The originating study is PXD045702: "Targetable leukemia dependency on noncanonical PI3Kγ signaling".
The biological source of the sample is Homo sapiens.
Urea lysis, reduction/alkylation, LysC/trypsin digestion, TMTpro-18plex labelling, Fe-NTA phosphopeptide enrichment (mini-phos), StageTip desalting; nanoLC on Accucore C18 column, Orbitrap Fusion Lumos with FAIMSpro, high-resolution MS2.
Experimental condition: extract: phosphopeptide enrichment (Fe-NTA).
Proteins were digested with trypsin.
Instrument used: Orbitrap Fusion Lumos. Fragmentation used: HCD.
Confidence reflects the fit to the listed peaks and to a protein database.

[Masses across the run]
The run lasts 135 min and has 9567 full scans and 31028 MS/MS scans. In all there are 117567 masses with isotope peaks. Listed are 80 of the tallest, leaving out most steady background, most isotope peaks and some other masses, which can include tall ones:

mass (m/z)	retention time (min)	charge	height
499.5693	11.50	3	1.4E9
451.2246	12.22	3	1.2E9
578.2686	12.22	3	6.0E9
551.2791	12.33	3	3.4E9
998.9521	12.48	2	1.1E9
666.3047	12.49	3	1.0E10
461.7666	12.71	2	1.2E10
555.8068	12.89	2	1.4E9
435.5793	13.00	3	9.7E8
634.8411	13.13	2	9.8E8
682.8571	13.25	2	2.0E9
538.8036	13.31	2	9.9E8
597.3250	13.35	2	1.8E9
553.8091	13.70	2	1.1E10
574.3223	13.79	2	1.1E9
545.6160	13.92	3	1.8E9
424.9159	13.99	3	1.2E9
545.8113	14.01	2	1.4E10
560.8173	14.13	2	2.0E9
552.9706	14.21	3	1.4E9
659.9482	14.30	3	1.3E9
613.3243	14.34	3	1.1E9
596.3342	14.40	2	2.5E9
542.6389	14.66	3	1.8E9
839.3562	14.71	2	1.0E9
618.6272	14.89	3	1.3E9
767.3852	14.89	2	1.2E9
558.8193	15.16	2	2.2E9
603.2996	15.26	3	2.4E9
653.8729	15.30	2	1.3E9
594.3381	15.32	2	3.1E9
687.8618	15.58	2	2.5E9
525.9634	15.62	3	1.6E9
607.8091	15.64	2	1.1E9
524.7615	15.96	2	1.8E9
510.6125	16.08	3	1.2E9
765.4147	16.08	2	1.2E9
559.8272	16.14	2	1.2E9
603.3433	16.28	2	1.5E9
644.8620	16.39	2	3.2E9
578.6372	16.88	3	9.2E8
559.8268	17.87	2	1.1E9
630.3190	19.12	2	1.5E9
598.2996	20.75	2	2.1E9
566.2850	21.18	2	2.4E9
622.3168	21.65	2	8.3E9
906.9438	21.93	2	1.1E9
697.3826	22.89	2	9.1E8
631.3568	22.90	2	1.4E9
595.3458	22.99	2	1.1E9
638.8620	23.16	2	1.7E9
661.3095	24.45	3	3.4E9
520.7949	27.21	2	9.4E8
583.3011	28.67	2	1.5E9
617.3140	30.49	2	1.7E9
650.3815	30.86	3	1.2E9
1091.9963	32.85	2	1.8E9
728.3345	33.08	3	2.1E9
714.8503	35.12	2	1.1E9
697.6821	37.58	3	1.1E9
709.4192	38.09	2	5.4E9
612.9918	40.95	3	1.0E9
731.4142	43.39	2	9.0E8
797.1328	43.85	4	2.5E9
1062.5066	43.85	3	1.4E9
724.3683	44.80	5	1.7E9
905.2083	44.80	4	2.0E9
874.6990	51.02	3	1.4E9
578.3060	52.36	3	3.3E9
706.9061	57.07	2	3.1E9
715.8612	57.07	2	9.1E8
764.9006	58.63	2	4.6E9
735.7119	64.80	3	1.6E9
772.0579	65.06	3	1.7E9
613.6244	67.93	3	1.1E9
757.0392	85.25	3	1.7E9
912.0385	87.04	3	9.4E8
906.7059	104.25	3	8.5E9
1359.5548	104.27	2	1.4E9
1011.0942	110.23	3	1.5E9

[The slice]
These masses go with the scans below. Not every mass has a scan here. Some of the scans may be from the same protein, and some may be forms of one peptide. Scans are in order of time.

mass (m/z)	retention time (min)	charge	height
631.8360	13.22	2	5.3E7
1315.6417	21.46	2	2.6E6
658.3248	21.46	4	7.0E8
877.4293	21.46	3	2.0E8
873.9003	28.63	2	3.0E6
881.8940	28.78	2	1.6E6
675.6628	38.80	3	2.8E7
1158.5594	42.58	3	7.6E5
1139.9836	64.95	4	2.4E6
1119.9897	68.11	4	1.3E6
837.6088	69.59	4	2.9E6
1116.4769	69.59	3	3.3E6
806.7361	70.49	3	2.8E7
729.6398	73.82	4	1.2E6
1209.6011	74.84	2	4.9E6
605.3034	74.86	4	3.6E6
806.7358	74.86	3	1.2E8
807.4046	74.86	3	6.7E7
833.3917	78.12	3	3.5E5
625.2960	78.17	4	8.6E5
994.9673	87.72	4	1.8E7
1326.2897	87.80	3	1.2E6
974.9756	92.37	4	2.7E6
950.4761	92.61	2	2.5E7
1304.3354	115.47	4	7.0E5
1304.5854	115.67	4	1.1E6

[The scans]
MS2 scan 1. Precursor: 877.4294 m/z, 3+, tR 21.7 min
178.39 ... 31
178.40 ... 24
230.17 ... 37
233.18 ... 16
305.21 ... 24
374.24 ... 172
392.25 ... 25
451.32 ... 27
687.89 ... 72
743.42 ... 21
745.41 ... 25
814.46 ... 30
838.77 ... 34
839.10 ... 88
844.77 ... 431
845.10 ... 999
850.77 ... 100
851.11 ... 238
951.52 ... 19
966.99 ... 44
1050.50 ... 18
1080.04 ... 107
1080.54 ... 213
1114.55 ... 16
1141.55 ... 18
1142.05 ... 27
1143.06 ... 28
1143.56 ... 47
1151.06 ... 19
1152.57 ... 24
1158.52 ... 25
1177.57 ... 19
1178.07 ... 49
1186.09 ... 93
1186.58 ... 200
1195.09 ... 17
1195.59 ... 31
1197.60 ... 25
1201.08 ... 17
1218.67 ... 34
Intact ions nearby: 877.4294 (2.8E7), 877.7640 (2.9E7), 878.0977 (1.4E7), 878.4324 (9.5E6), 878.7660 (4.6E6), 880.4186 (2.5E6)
Plausible peptides:
1. [TMTpro]-S[Phospho]PEGEQEDRPGLHAYEK[TMTpro] (confidence 99%)
Matched peaks:
y1 +K[TMTpro]	451.32
y3 +YE	743.42
y4 +A	814.46
y5 +H	951.52
y8 +PGL	1218.67
y9^2+ +R	687.89
y10^2+ +D	745.41
y14^2+	966.99
y16^2+ +PE	1080.04
b8-H3PO4	1158.52
p-H3PO4^3+	844.77
cleaved tag	305.21
p-H3PO4^3+ 13C	845.10
y16^2+ 13C	1080.54

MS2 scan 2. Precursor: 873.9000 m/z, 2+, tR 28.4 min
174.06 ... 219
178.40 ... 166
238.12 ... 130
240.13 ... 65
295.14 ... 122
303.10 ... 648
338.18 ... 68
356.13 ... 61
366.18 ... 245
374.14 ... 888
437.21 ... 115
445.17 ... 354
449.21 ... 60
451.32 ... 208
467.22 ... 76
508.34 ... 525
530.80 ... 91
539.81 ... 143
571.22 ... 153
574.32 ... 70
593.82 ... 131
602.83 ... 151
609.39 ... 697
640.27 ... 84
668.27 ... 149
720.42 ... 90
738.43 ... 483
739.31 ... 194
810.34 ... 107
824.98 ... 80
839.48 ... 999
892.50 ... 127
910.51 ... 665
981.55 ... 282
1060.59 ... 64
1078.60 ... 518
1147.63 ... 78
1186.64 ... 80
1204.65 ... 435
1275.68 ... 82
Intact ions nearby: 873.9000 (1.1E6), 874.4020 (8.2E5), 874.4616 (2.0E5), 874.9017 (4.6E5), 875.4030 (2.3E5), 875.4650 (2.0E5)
Plausible peptides:
1. [Acetyl]-MEAAGS[Phospho]PAATETGK[TMTpro] (confidence 99%)
Matched peaks:
y1 +K[TMTpro]	451.32
y2 +G	508.34
y3 +T	609.39
y4 +E	738.43
y5 +T	839.48
y6 +A	910.51
y7 +A	981.55
y8 +P	1078.60
y8^2+	539.81
b1 +[Acetyl]-M	174.06
b2 +E	303.10
b3 +A	374.14
b4 +A	445.17
y4-H2O	720.42
y6-H2O	892.50
y8-H2O	1060.59
y8-H2O^2+	530.80
y9-H3PO4	1147.63
y9-H3PO4^2+	574.32
y10-H3PO4	1204.65
y10-H3PO4^2+	602.83
y11-H3PO4	1275.68
b3-H2O	356.13
b6-H3PO4	571.22
b7-H3PO4	668.27
b8-H3PO4	739.31
b9-H3PO4	810.34
int. PAA	240.13

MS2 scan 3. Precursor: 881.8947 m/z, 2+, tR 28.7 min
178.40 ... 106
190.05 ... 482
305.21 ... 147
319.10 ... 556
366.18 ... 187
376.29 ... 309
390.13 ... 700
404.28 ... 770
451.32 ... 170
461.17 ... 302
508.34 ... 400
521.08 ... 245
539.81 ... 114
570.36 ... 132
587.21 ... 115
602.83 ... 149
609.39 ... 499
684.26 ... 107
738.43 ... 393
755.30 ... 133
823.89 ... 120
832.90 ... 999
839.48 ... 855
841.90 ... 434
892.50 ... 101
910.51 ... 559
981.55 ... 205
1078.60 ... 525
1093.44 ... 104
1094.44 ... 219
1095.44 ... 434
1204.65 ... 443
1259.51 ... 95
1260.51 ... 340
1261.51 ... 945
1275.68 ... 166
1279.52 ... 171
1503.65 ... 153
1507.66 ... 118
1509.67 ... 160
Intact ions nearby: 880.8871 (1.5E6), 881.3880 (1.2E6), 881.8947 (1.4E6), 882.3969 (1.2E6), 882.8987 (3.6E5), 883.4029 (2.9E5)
Against scan 2, this peptide measures about 15.99 Da heavier. Shared peaks include that scan's y2, y3, y4, y5, y6, y7, y8 and y8^2+. Moved by the same mass: scan 2's b1 to 190.05, b2 to 319.10, b3 to 390.13, b4 to 461.17.
Plausible peptides:
1. [Acetyl]-M[Oxidation]EAAGS[Phospho]PAATETGK[TMTpro] (confidence 99%)
Matched peaks:
y1 +K[TMTpro]	451.32
y2 +G	508.34
y3 +T	609.39
y4 +E	738.43
y5 +T	839.48
y6 +A	910.51
y7 +A	981.55
y8 +P	1078.60
y8^2+	539.81
b1 +[Acetyl]-M[Oxidation]	190.05
b2 +E	319.10
b3 +A	390.13
b4 +A	461.17
y6-H2O	892.50
y10-H3PO4	1204.65
y10-H3PO4^2+	602.83
y11-H3PO4	1275.68
b6-H3PO4	587.21
b7-H3PO4	684.26
b8-H3PO4	755.30
cleaved tag	305.21

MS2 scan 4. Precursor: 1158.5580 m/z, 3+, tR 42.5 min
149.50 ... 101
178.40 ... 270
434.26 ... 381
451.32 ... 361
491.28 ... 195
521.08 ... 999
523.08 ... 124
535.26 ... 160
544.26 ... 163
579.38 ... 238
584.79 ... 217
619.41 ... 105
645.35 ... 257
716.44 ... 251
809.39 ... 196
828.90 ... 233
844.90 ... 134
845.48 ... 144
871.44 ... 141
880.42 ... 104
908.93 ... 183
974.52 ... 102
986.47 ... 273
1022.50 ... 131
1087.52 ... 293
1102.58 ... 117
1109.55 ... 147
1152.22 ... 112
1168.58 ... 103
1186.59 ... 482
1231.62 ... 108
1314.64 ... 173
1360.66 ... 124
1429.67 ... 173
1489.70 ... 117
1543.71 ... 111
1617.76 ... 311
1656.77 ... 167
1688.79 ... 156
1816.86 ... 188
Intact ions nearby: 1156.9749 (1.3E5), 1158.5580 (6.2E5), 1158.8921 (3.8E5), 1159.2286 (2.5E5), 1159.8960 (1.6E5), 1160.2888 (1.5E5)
Plausible peptides:
1. [TMTpro]-EGPGPEDTVQDNLGAAGAEEEQEEHQK[TMTpro] via the M+1 peak (confidence 99%)
Matched peaks:
y1 +K[TMTpro]	451.32
y2 +Q	579.38
y3 +H	716.44
y4 +E	845.48
y5 +E	974.52
y6 +Q	1102.58
y7 +E	1231.62
y8 +E	1360.66
y9 +E	1489.70
y11 +GA	1617.76
y11^2+	809.39
y12 +A	1688.79
y12^2+	844.90
y13^2+ +A	880.42
y14 +G	1816.86
y14^2+	908.93
y16^2+ +NL	1022.50
b1 +[TMTpro]-E	434.26
b2 +G	491.28
b4 +PG	645.35
b6 +PE	871.44
b7 +D	986.47
b8 +T	1087.52
b9 +V	1186.59
b10 +Q	1314.64
b11 +D	1429.67
b12 +N	1543.71
b9-H2O	1168.58
p-H2O^3+	1152.22

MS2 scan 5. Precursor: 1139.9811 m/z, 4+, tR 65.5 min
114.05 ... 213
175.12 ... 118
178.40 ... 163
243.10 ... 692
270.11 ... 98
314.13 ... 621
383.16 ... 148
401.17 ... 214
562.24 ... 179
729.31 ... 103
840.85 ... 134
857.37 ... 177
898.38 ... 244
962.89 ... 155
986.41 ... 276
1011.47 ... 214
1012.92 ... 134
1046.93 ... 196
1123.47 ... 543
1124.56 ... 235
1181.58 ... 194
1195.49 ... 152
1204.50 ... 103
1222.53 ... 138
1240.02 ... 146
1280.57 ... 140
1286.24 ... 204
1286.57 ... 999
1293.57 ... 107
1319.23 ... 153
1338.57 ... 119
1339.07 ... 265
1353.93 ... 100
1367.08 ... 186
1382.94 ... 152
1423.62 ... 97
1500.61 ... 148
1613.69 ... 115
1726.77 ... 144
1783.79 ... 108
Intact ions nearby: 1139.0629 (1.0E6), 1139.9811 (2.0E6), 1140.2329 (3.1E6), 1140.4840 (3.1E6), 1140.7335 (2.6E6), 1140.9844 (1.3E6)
Plausible peptides:
1. [Acetyl]-AEASSDPGAEEREELLGPTAQWS[Phospho]VEDEEEAVHEQC[Carbamidomethyl]QHER (confidence 90%)
2. [Acetyl]-AEASSDPGAEEREELLGPT[Phospho]AQWSVEDEEEAVHEQC[Carbamidomethyl]QHER (confidence 5%)
The peaks do not settle the modification site.
Matched peaks, taking the likeliest candidate:
y1 +R	175.12
y5	729.31
y6 +Q	857.37
y7 +E	986.41
y8 +H	1123.47
y8^2+	562.24
y9 +V	1222.53
y10 +A	1293.57
y13^2+ +EEE	840.85
y15^2+ +ED	962.89
b1 +[Acetyl]-A	114.05
b2 +E	243.10
b3 +A	314.13
b4 +S	401.17
b14	1500.61
b15 +L	1613.69
b16 +L	1726.77
b17 +G	1783.79
y17-H3PO4^2+	1046.93
y22-H3PO4^2+	1338.57
y23-H3PO4^2+	1367.08
y24-H3PO4^2+	1423.62
b4-H2O	383.16
int. DPG	270.11
y22-H3PO4^2+ 13C	1339.07

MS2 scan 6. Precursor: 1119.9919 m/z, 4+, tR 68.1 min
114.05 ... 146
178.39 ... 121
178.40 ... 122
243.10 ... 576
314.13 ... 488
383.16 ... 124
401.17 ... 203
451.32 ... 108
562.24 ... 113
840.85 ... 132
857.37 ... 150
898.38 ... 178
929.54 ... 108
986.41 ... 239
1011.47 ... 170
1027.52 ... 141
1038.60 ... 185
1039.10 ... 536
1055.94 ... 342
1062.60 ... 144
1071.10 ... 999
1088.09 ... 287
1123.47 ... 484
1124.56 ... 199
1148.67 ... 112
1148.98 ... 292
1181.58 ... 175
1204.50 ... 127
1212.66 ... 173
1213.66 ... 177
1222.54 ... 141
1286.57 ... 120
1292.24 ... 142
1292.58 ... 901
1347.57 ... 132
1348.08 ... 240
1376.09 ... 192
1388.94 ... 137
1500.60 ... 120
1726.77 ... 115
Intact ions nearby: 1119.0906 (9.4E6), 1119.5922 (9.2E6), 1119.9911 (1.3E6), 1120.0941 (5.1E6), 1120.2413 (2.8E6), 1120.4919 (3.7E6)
Against scan 5, this peptide measures about 79.96 Da lighter. Recurring here: scan 5's b14, b16, y6, y7, y8, y8^2+, y9 and y13^2+.
Plausible peptides:
1. [Acetyl]-AEASSDPGAEEREELLGPTAQWSVEDEEEAVHEQC[Carbamidomethyl]QHER (confidence 90%)
Matched peaks:
y6	857.37
y7 +E	986.41
y8 +H	1123.47
y8^2+	562.24
y9 +V	1222.54
y13^2+	840.85
y17^2+	1055.94
y18^2+ +W	1148.98
y22^2+	1347.57
y23^2+ +G	1376.09
y33^3+	1292.24
b1 +[Acetyl]-A	114.05
b2 +E	243.10
b3 +A	314.13
b4 +S	401.17
b14	1500.60
b16 +LL	1726.77
y19-NH3^2+	1204.50
b4-H2O	383.16
y22^2+ 13C	1348.08

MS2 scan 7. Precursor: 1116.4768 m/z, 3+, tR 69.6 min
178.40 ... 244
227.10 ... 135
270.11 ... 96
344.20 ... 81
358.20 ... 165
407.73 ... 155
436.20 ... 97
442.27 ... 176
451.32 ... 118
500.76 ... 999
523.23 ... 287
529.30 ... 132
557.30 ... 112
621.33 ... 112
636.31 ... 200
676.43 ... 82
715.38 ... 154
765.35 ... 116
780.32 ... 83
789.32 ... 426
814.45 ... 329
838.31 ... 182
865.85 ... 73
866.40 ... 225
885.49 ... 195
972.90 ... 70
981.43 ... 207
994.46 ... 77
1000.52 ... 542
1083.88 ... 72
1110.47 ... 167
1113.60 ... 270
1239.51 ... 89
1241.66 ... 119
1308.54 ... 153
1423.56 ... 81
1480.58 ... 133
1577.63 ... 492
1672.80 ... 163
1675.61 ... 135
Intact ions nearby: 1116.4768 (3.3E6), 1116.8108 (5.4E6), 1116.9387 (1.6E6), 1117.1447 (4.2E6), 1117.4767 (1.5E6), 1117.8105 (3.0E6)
Plausible peptides:
1. [TMTpro]-HSWVADIQGC[Carbamidomethyl]VDPGDS[Phospho]EEDTELSC[Carbamidomethyl]TR (confidence 99%)
Matched peaks:
y3 +C[Carbamidomethyl]TR	436.20
y4 +S	523.23
y5 +L	636.31
y6 +E	765.35
y7 +T	866.40
y8 +D	981.43
y9 +E	1110.47
y10 +E	1239.51
y14	1675.61
y14^2+	838.31
b1 +[TMTpro]-H	442.27
b2 +S	529.30
b3 +W	715.38
b3^2+	358.20
b4 +V	814.45
b4^2+	407.73
b5 +A	885.49
b6 +D	1000.52
b6^2+	500.76
b7 +I	1113.60
b7^2+	557.30
b8 +Q	1241.66
b8^2+	621.33
b12	1672.80
y11-H3PO4	1308.54
y12-H3PO4	1423.56
y13-H3PO4	1480.58
y14-H3PO4	1577.63
y14-H3PO4^2+	789.32
int. DPG	270.11

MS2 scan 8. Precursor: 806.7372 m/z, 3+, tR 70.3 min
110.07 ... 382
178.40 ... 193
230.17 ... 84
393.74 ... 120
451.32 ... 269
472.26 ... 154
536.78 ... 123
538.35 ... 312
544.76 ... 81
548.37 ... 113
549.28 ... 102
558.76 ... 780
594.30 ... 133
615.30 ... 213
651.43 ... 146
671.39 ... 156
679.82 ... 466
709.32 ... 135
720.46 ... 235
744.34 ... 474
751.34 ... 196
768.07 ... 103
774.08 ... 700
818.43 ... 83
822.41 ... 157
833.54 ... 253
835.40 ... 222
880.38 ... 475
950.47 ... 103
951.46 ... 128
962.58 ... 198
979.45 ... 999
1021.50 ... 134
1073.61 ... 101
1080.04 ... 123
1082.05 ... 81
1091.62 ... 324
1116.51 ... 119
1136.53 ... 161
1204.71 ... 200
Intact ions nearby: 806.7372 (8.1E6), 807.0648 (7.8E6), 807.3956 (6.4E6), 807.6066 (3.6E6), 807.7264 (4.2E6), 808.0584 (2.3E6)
Plausible peptides:
1. [TMTpro]-EDSDEVHLEELS[Phospho]LSK[TMTpro] (confidence 99%)
Matched peaks:
y1 +K[TMTpro]	451.32
y2 +S	538.35
y3 +L	651.43
y4 +S[Phospho]	818.43
b2 +[TMTpro]-ED	549.28
b4 +SD	751.34
b5 +E	880.38
b6 +V	979.45
b7 +H	1116.51
b7^2+	558.76
b8^2+ +L	615.30
b9^2+ +E	679.82
b10^2+ +E	744.34
y4-H3PO4	720.46
y5-H3PO4	833.54
y6-H3PO4	962.58
y7-H3PO4	1091.62
y8-H3PO4	1204.71
y9-H3PO4^2+	671.39
b12-H3PO4^2+	835.40
a6	951.46
p-H3PO4^3+	774.08
Imm-H	110.07

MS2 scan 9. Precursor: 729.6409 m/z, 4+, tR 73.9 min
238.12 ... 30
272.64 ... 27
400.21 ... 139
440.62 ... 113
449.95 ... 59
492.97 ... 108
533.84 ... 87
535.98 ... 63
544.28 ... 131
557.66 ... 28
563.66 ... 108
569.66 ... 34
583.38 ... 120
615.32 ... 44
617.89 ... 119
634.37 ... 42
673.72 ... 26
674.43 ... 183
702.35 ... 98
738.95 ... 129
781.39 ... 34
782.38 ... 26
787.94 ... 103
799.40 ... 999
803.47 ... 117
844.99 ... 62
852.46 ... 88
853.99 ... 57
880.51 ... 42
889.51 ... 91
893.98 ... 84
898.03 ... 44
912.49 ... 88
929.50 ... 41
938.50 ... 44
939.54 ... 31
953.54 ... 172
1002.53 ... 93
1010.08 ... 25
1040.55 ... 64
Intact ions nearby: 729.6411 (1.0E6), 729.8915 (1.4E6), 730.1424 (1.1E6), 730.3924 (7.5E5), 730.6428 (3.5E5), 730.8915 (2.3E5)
Plausible peptides:
1. [TMTpro]-TLDK[TMTpro]VS[Phospho]LEETAQLPSAPQGSR (confidence 99%)
Matched peaks:
y5	544.28
y5^2+	272.64
y6 +A	615.32
y7 +S	702.35
y8 +P	799.40
y8^2+	400.21
y9 +L	912.49
y10 +Q	1040.55
b3 +[TMTpro]-TLD	634.37
b4^2+ +K[TMTpro]	533.84
b5^2+ +V	583.38
b8^2+ +S[Phospho]LE	787.94
b9^2+ +E	852.46
b11^2+ +TA	938.50
b12^2+ +Q	1002.53
y8-H2O	781.39
y8-NH3	782.38
b6-H3PO4^2+	617.89
b7-H3PO4^2+	674.43
b8-H3PO4^2+	738.95
b9-H3PO4^2+	803.47
b10-H3PO4^2+	853.99
b10-H2O^2+	893.98
b11-H3PO4^2+	889.51
b11-H2O^2+	929.50
b12-H3PO4^2+	953.54
b13-H3PO4^2+	1010.08

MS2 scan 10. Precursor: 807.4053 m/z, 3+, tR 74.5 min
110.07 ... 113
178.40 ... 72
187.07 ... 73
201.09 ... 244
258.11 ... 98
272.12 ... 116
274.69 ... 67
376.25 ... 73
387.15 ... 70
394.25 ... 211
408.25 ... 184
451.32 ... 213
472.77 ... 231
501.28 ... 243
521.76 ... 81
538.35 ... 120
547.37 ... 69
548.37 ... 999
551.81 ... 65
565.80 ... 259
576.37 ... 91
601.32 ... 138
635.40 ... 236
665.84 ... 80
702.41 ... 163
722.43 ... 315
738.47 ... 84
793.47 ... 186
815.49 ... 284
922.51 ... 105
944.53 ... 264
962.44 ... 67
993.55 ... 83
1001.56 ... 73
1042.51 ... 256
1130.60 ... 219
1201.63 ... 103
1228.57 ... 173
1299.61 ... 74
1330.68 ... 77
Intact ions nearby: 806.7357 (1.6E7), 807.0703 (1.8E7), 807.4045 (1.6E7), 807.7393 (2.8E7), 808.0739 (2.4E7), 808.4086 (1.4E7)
Plausible peptides:
1. [TMTpro]-EDS[Phospho]DEVHLEELSLSK[TMTpro] via the M+2 peak (confidence 55%)
Matched peaks:
y1 +K[TMTpro]	451.32
y2 +S	538.35
y4 +SL	738.47
Imm-H	110.07

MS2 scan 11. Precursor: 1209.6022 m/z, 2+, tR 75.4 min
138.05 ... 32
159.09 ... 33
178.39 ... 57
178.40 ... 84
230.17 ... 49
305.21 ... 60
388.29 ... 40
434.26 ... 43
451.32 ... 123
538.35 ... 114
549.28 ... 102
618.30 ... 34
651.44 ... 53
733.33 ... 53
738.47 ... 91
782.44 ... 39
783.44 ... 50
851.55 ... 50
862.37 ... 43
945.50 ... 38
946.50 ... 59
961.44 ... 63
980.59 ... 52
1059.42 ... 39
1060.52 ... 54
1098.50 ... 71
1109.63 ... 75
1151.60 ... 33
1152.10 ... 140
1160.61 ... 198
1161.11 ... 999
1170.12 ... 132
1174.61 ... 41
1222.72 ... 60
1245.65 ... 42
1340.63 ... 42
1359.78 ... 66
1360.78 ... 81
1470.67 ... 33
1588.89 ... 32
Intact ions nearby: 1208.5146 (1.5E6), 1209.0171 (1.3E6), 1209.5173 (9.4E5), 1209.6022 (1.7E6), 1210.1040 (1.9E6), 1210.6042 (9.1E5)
The same neutral mass as scan 8, in a different charge state, but 5 min later. A modification may sit on another residue here, which would move the fragments between the two sites. Recurring here: that scan's b2, y1, y2 and y3.
Plausible peptides:
1. [TMTpro]-EDS[Phospho]DEVHLEELSLSK[TMTpro] (confidence 99%)
Matched peaks:
y1 +K[TMTpro]	451.32
y2 +S	538.35
y3 +L	651.44
y4 +S	738.47
y5 +L	851.55
y6 +E	980.59
y7 +E	1109.63
y8 +L	1222.72
y9 +H	1359.78
b1 +[TMTpro]-E	434.26
b2 +D	549.28
b6	1059.42
b3-H3PO4	618.30
b4-H3PO4	733.33
b5-H3PO4	862.37
b6-H3PO4	961.44
b7-H3PO4	1098.50
b9-H3PO4	1340.63
p-H3PO4^2+	1160.61
cleaved tag	305.21
y9 13C	1360.78

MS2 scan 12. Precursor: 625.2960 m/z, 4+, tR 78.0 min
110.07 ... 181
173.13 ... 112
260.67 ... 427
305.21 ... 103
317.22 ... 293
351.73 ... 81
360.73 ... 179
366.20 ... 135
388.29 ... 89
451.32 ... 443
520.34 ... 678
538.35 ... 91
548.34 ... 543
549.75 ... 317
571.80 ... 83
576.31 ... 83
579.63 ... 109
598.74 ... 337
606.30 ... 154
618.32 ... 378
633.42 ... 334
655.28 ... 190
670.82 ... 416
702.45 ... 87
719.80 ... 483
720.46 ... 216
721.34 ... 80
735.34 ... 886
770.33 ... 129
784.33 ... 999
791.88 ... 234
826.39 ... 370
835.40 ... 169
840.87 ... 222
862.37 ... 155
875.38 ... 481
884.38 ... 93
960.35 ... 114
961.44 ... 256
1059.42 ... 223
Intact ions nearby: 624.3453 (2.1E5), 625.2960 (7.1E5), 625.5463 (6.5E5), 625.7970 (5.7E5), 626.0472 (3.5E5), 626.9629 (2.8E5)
Compared with scan 11, this peptide measures about 79.97 Da heavier. The peaks in common include that scan's b6 and y1. Shifted by that mass: scan 11's y2 to 618.32.
Plausible peptides:
1. [TMTpro]-EDS[Phospho]DEVHLEELSLS[Phospho]K[TMTpro] (confidence 99%)
Matched peaks:
y1 +K[TMTpro]	451.32
y2 +S[Phospho]	618.32
y3^2+ +L	366.20
b5	960.35
b6 +V	1059.42
b7^2+ +H	598.74
b8^2+ +L	655.28
b9^2+ +E	719.80
b10^2+ +E	784.33
b11^2+ +L	840.87
b12^2+ +S	884.38
y2-H3PO4	520.34
y2-H3PO4^2+	260.67
y3-H3PO4	633.42
y3-H3PO4^2+	317.22
y4-H3PO4	720.46
y4-H3PO4^2+	360.73
b5-H3PO4	862.37
b6-H3PO4	961.44
b7-H3PO4^2+	549.75
b8-H3PO4^2+	606.30
b9-H3PO4^2+	670.82
b10-H3PO4^2+	735.34
b11-H3PO4^2+	791.88
b12-H3PO4^2+	835.40
b12-H2O^2+	875.38
Imm-H	110.07
cleaved tag	305.21

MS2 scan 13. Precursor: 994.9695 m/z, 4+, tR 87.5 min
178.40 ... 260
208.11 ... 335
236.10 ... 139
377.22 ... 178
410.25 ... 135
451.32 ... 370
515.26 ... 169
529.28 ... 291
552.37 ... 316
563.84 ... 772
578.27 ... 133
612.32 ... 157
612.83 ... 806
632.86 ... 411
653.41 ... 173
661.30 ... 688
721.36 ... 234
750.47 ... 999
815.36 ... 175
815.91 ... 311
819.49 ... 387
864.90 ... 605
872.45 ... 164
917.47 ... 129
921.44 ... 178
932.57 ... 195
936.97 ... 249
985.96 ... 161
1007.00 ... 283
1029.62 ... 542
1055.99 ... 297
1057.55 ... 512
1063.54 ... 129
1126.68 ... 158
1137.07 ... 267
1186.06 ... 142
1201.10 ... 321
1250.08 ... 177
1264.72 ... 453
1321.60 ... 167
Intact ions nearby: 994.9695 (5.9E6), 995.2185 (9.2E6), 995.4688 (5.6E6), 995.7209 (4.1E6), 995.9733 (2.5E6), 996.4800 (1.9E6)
Plausible peptides:
1. [TMTpro]-C[Carbamidomethyl]QQPRT[Phospho]PS[Phospho]PLVLEGTIEQSS[Phospho]PPLS[Phospho]PTTK[TMTpro] (confidence 95%)
2. [TMTpro]-C[Carbamidomethyl]QQPRT[Phospho]PS[Phospho]PLVLEGTIEQS[Phospho]SPPLS[Phospho]PTTK[TMTpro] (confidence 5%)
The peaks do not settle the modification site.
Matched peaks, taking the likeliest candidate:
y1 +K[TMTpro]	451.32
y2 +T	552.37
y3 +T	653.41
y4 +P	750.47
y5 +S[Phospho]	917.47
y8^2+ +PPL	612.83
b3 +[TMTpro]-C[Carbamidomethyl]QQ	721.36
b6^2+ +PRT[Phospho]	578.27
b10^2+	815.36
b11^2+ +V	864.90
b12^2+ +L	921.44
b13^2+ +E	985.96
b17^2+	1186.06
b18^2+ +Q	1250.08
y5-H3PO4	819.49
y5-H3PO4^2+	410.25
y6-H3PO4	932.57
y7-H3PO4	1029.62
y8-H3PO4	1126.68
y8-H3PO4^2+	563.84
b6-H3PO4	1057.55
b6-H3PO4^2+	529.28
b8-H3PO4	1321.60
b8-H3PO4^2+	661.30
b11-H3PO4^2+	815.91
b12-H3PO4^2+	872.45
b13-H3PO4^2+	936.97
b15-H2O^2+	1055.99
b17-H3PO4^2+	1137.07
b18-H3PO4^2+	1201.10

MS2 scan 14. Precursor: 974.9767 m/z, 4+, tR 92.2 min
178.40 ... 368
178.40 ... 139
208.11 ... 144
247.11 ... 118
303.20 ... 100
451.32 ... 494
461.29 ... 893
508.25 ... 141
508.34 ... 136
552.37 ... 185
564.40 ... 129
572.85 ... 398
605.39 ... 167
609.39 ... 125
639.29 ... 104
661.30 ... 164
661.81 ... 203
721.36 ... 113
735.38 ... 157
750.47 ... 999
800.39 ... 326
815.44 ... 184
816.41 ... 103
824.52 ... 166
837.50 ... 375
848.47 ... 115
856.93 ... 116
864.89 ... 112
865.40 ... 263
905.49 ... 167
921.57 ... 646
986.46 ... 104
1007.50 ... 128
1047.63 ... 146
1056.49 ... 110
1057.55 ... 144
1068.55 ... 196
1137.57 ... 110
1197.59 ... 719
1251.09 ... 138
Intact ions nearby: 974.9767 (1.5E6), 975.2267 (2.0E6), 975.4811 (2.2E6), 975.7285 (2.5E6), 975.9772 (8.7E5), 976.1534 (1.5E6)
Relative to scan 13, this peptide measures about 79.97 Da lighter. Shared peaks include scan 13's b3, b11^2+, y1, y2 and y4. Shifted by that mass, divided by the ion's charge: scan 13's y5 to 837.50, y8^2+ to 572.85.
Plausible peptides:
1. [TMTpro]-C[Carbamidomethyl]QQPRT[Phospho]PS[Phospho]PLVLEGTIEQSS[Phospho]PPLSPTTK[TMTpro] (confidence 60%)
2. [TMTpro]-C[Carbamidomethyl]QQPRT[Phospho]PS[Phospho]PLVLEGTIEQS[Phospho]SPPLSPTTK[TMTpro] (confidence 15%)
3. [TMTpro]-C[Carbamidomethyl]QQPRT[Phospho]PS[Phospho]PLVLEGT[Phospho]IEQSSPPLSPTTK[TMTpro] (confidence 10%)
The peaks do not settle the modification site.
Matched peaks, taking the likeliest candidate:
y1 +K[TMTpro]	451.32
y2 +T	552.37
y4 +PT	750.47
y5 +S	837.50
y7 +PL	1047.63
y8^2+ +P	572.85
b3 +[TMTpro]-C[Carbamidomethyl]QQ	721.36
b11^2+	864.89
b6-H3PO4	1057.55
b8-H3PO4^2+	661.30
b15-NH3^2+	1056.49
b8-H3PO4^2+ 13C	661.81

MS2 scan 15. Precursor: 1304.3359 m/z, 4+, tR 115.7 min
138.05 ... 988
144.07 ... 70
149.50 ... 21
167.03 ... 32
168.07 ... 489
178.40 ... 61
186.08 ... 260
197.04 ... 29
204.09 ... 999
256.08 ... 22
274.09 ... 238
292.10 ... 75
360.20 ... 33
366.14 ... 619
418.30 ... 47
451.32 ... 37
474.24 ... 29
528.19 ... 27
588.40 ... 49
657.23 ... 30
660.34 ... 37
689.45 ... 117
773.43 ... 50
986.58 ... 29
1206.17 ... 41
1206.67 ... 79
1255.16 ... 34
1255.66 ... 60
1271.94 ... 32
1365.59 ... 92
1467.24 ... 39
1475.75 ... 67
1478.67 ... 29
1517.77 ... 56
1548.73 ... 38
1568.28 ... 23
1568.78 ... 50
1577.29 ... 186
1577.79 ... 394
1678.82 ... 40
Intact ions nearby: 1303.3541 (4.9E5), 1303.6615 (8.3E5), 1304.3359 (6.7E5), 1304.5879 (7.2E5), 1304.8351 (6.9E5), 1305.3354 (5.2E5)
Plausible peptides:
1. [TMTpro]-LGLTPEATN[Glycan:HexNAc5Hex5Fuc1NeuAc1]ASLLGC[Carbamidomethyl]MEDLSVNGQR via the M+1 peak (confidence 90%)
Matched peaks:
y3 +GQR	360.20
y4 +N	474.24
y6 +SV	660.34
y7 +L	773.43
y12	1365.59
y13 +L	1478.67
b1 +[TMTpro]-L	418.30
b3 +GL	588.40
b4 +T	689.45
b7 +PEA	986.58
HexNAc fragment oxonium	138.05
HexNAc fragment oxonium	144.07
HexNAc-2H2O oxonium	168.07
HexNAc-H2O oxonium	186.08
HexNAc oxonium	204.09
NeuAc-H2O oxonium	274.09
NeuAc oxonium	292.10
HexHexNAc oxonium	366.14
Hex2HexNAc oxonium	528.19
HexHexNAcNeuAc oxonium	657.23
Y0^2+	1475.75
Y1^2+	1577.29
Y1^2+ 13C	1577.79

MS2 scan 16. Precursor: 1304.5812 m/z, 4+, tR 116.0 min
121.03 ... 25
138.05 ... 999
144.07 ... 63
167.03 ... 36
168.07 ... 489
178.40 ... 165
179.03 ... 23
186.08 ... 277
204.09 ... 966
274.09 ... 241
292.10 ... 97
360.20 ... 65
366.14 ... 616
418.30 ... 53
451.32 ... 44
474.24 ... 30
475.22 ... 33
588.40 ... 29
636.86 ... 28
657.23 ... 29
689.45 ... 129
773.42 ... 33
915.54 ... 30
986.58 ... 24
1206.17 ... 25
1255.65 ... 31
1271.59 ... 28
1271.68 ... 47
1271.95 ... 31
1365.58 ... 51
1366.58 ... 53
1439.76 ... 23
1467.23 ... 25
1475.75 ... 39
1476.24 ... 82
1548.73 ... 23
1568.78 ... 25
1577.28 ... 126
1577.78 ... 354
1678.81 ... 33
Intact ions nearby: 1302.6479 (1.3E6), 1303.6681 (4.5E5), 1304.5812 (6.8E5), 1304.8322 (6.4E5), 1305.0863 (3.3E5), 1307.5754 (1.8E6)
Plausible peptides:
1. [TMTpro]-LGLTPEATN[Glycan:HexNAc5Hex5Fuc1NeuAc1]ASLLGC[Carbamidomethyl]MEDLSVNGQR via the M+2 peak (confidence 90%)
Matched peaks:
y3 +GQR	360.20
y4 +N	474.24
y7 +LSV	773.42
y12	1365.58
b1 +[TMTpro]-L	418.30
b3 +GL	588.40
b4 +T	689.45
b6 +PE	915.54
b7 +A	986.58
HexNAc fragment oxonium	138.05
HexNAc fragment oxonium	144.07
HexNAc-2H2O oxonium	168.07
HexNAc-H2O oxonium	186.08
HexNAc oxonium	204.09
NeuAc-H2O oxonium	274.09
NeuAc oxonium	292.10
HexHexNAc oxonium	366.14
HexHexNAcNeuAc oxonium	657.23
Y0^2+	1475.75
Y1^2+	1577.28
y12 13C	1366.58
Y0^2+ 13C	1476.24
Y1^2+ 13C	1577.78

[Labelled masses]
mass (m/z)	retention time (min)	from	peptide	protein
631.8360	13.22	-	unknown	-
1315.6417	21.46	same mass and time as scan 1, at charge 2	[TMTpro]-S[Phospho]PEGEQEDRPGLHAYEK[TMTpro]	LSP1
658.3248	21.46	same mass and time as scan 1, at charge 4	[TMTpro]-S[Phospho]PEGEQEDRPGLHAYEK[TMTpro]	LSP1
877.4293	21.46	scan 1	[TMTpro]-S[Phospho]PEGEQEDRPGLHAYEK[TMTpro]	LSP1
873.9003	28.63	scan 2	[Acetyl]-MEAAGS[Phospho]PAATETGK[TMTpro]	PYM1
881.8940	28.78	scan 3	[Acetyl]-M[Oxidation]EAAGS[Phospho]PAATETGK[TMTpro]	PYM1
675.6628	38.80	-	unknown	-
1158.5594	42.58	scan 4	[TMTpro]-EGPGPEDTVQDNLGAAGAEEEQEEHQK[TMTpro] via the M+1 peak	LSP1
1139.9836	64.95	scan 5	[Acetyl]-AEASSDPGAEEREELLGPTAQWS[Phospho]VEDEEEAVHEQC[Carbamidomethyl]QHER (site uncertain)	LSP1
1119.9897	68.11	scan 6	[Acetyl]-AEASSDPGAEEREELLGPTAQWSVEDEEEAVHEQC[Carbamidomethyl]QHER	LSP1
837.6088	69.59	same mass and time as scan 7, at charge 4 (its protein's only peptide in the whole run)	[TMTpro]-HSWVADIQGC[Carbamidomethyl]VDPGDS[Phospho]EEDTELSC[Carbamidomethyl]TR	SH2B2 (rests on one peptide)
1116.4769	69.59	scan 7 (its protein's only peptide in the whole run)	[TMTpro]-HSWVADIQGC[Carbamidomethyl]VDPGDS[Phospho]EEDTELSC[Carbamidomethyl]TR	SH2B2 (rests on one peptide)
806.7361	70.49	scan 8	[TMTpro]-EDSDEVHLEELS[Phospho]LSK[TMTpro]	LSP1
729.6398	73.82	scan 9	[TMTpro]-TLDK[TMTpro]VS[Phospho]LEETAQLPSAPQGSR	PYM1
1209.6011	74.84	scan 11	[TMTpro]-EDS[Phospho]DEVHLEELSLSK[TMTpro]	LSP1
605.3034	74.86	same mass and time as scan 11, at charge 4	[TMTpro]-EDS[Phospho]DEVHLEELSLSK[TMTpro]	LSP1
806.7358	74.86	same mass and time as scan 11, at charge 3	[TMTpro]-EDS[Phospho]DEVHLEELSLSK[TMTpro]	LSP1
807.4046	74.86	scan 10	[TMTpro]-EDS[Phospho]DEVHLEELSLSK[TMTpro] via the M+2 peak (uncertain)	LSP1, if the peptide is right
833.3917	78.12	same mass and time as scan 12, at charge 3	[TMTpro]-EDS[Phospho]DEVHLEELSLS[Phospho]K[TMTpro]	LSP1
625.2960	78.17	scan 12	[TMTpro]-EDS[Phospho]DEVHLEELSLS[Phospho]K[TMTpro]	LSP1
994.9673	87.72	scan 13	[TMTpro]-C[Carbamidomethyl]QQPRT[Phospho]PS[Phospho]PLVLEGTIEQSS[Phospho]PPLS[Phospho]PTTK[TMTpro] (site uncertain)	LSP1
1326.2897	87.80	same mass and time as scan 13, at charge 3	[TMTpro]-C[Carbamidomethyl]QQPRT[Phospho]PS[Phospho]PLVLEGTIEQSS[Phospho]PPLS[Phospho]PTTK[TMTpro] (site uncertain)	LSP1
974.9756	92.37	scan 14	[TMTpro]-C[Carbamidomethyl]QQPRT[Phospho]PS[Phospho]PLVLEGTIEQSS[Phospho]PPLSPTTK[TMTpro] (site uncertain)	LSP1
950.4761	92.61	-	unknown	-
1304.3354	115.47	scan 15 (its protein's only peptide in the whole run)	[TMTpro]-LGLTPEATN[Glycan:HexNAc5Hex5Fuc1NeuAc1]ASLLGC[Carbamidomethyl]MEDLSVNGQR via the M+1 peak	CSPG4 (rests on one peptide)
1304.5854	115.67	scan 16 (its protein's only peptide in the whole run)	[TMTpro]-LGLTPEATN[Glycan:HexNAc5Hex5Fuc1NeuAc1]ASLLGC[Carbamidomethyl]MEDLSVNGQR via the M+2 peak	CSPG4 (rests on one peptide)

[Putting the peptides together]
- Scans 1, 4, 5, 6, 8, 11, 12, 13 and 14: 5 peptides of Lymphocyte-specific protein 1 (LSP1, P33241). These scans cover residues 2-40 and 111-197 of its 339 residues. Scan 10 may belong here too.
- Scans 2, 3 and 9: 2 peptides of Partner of Y14 and mago (PYM1, Q9BRP8). These scans cover residues 1-14 and 112-132 of its 204 residues.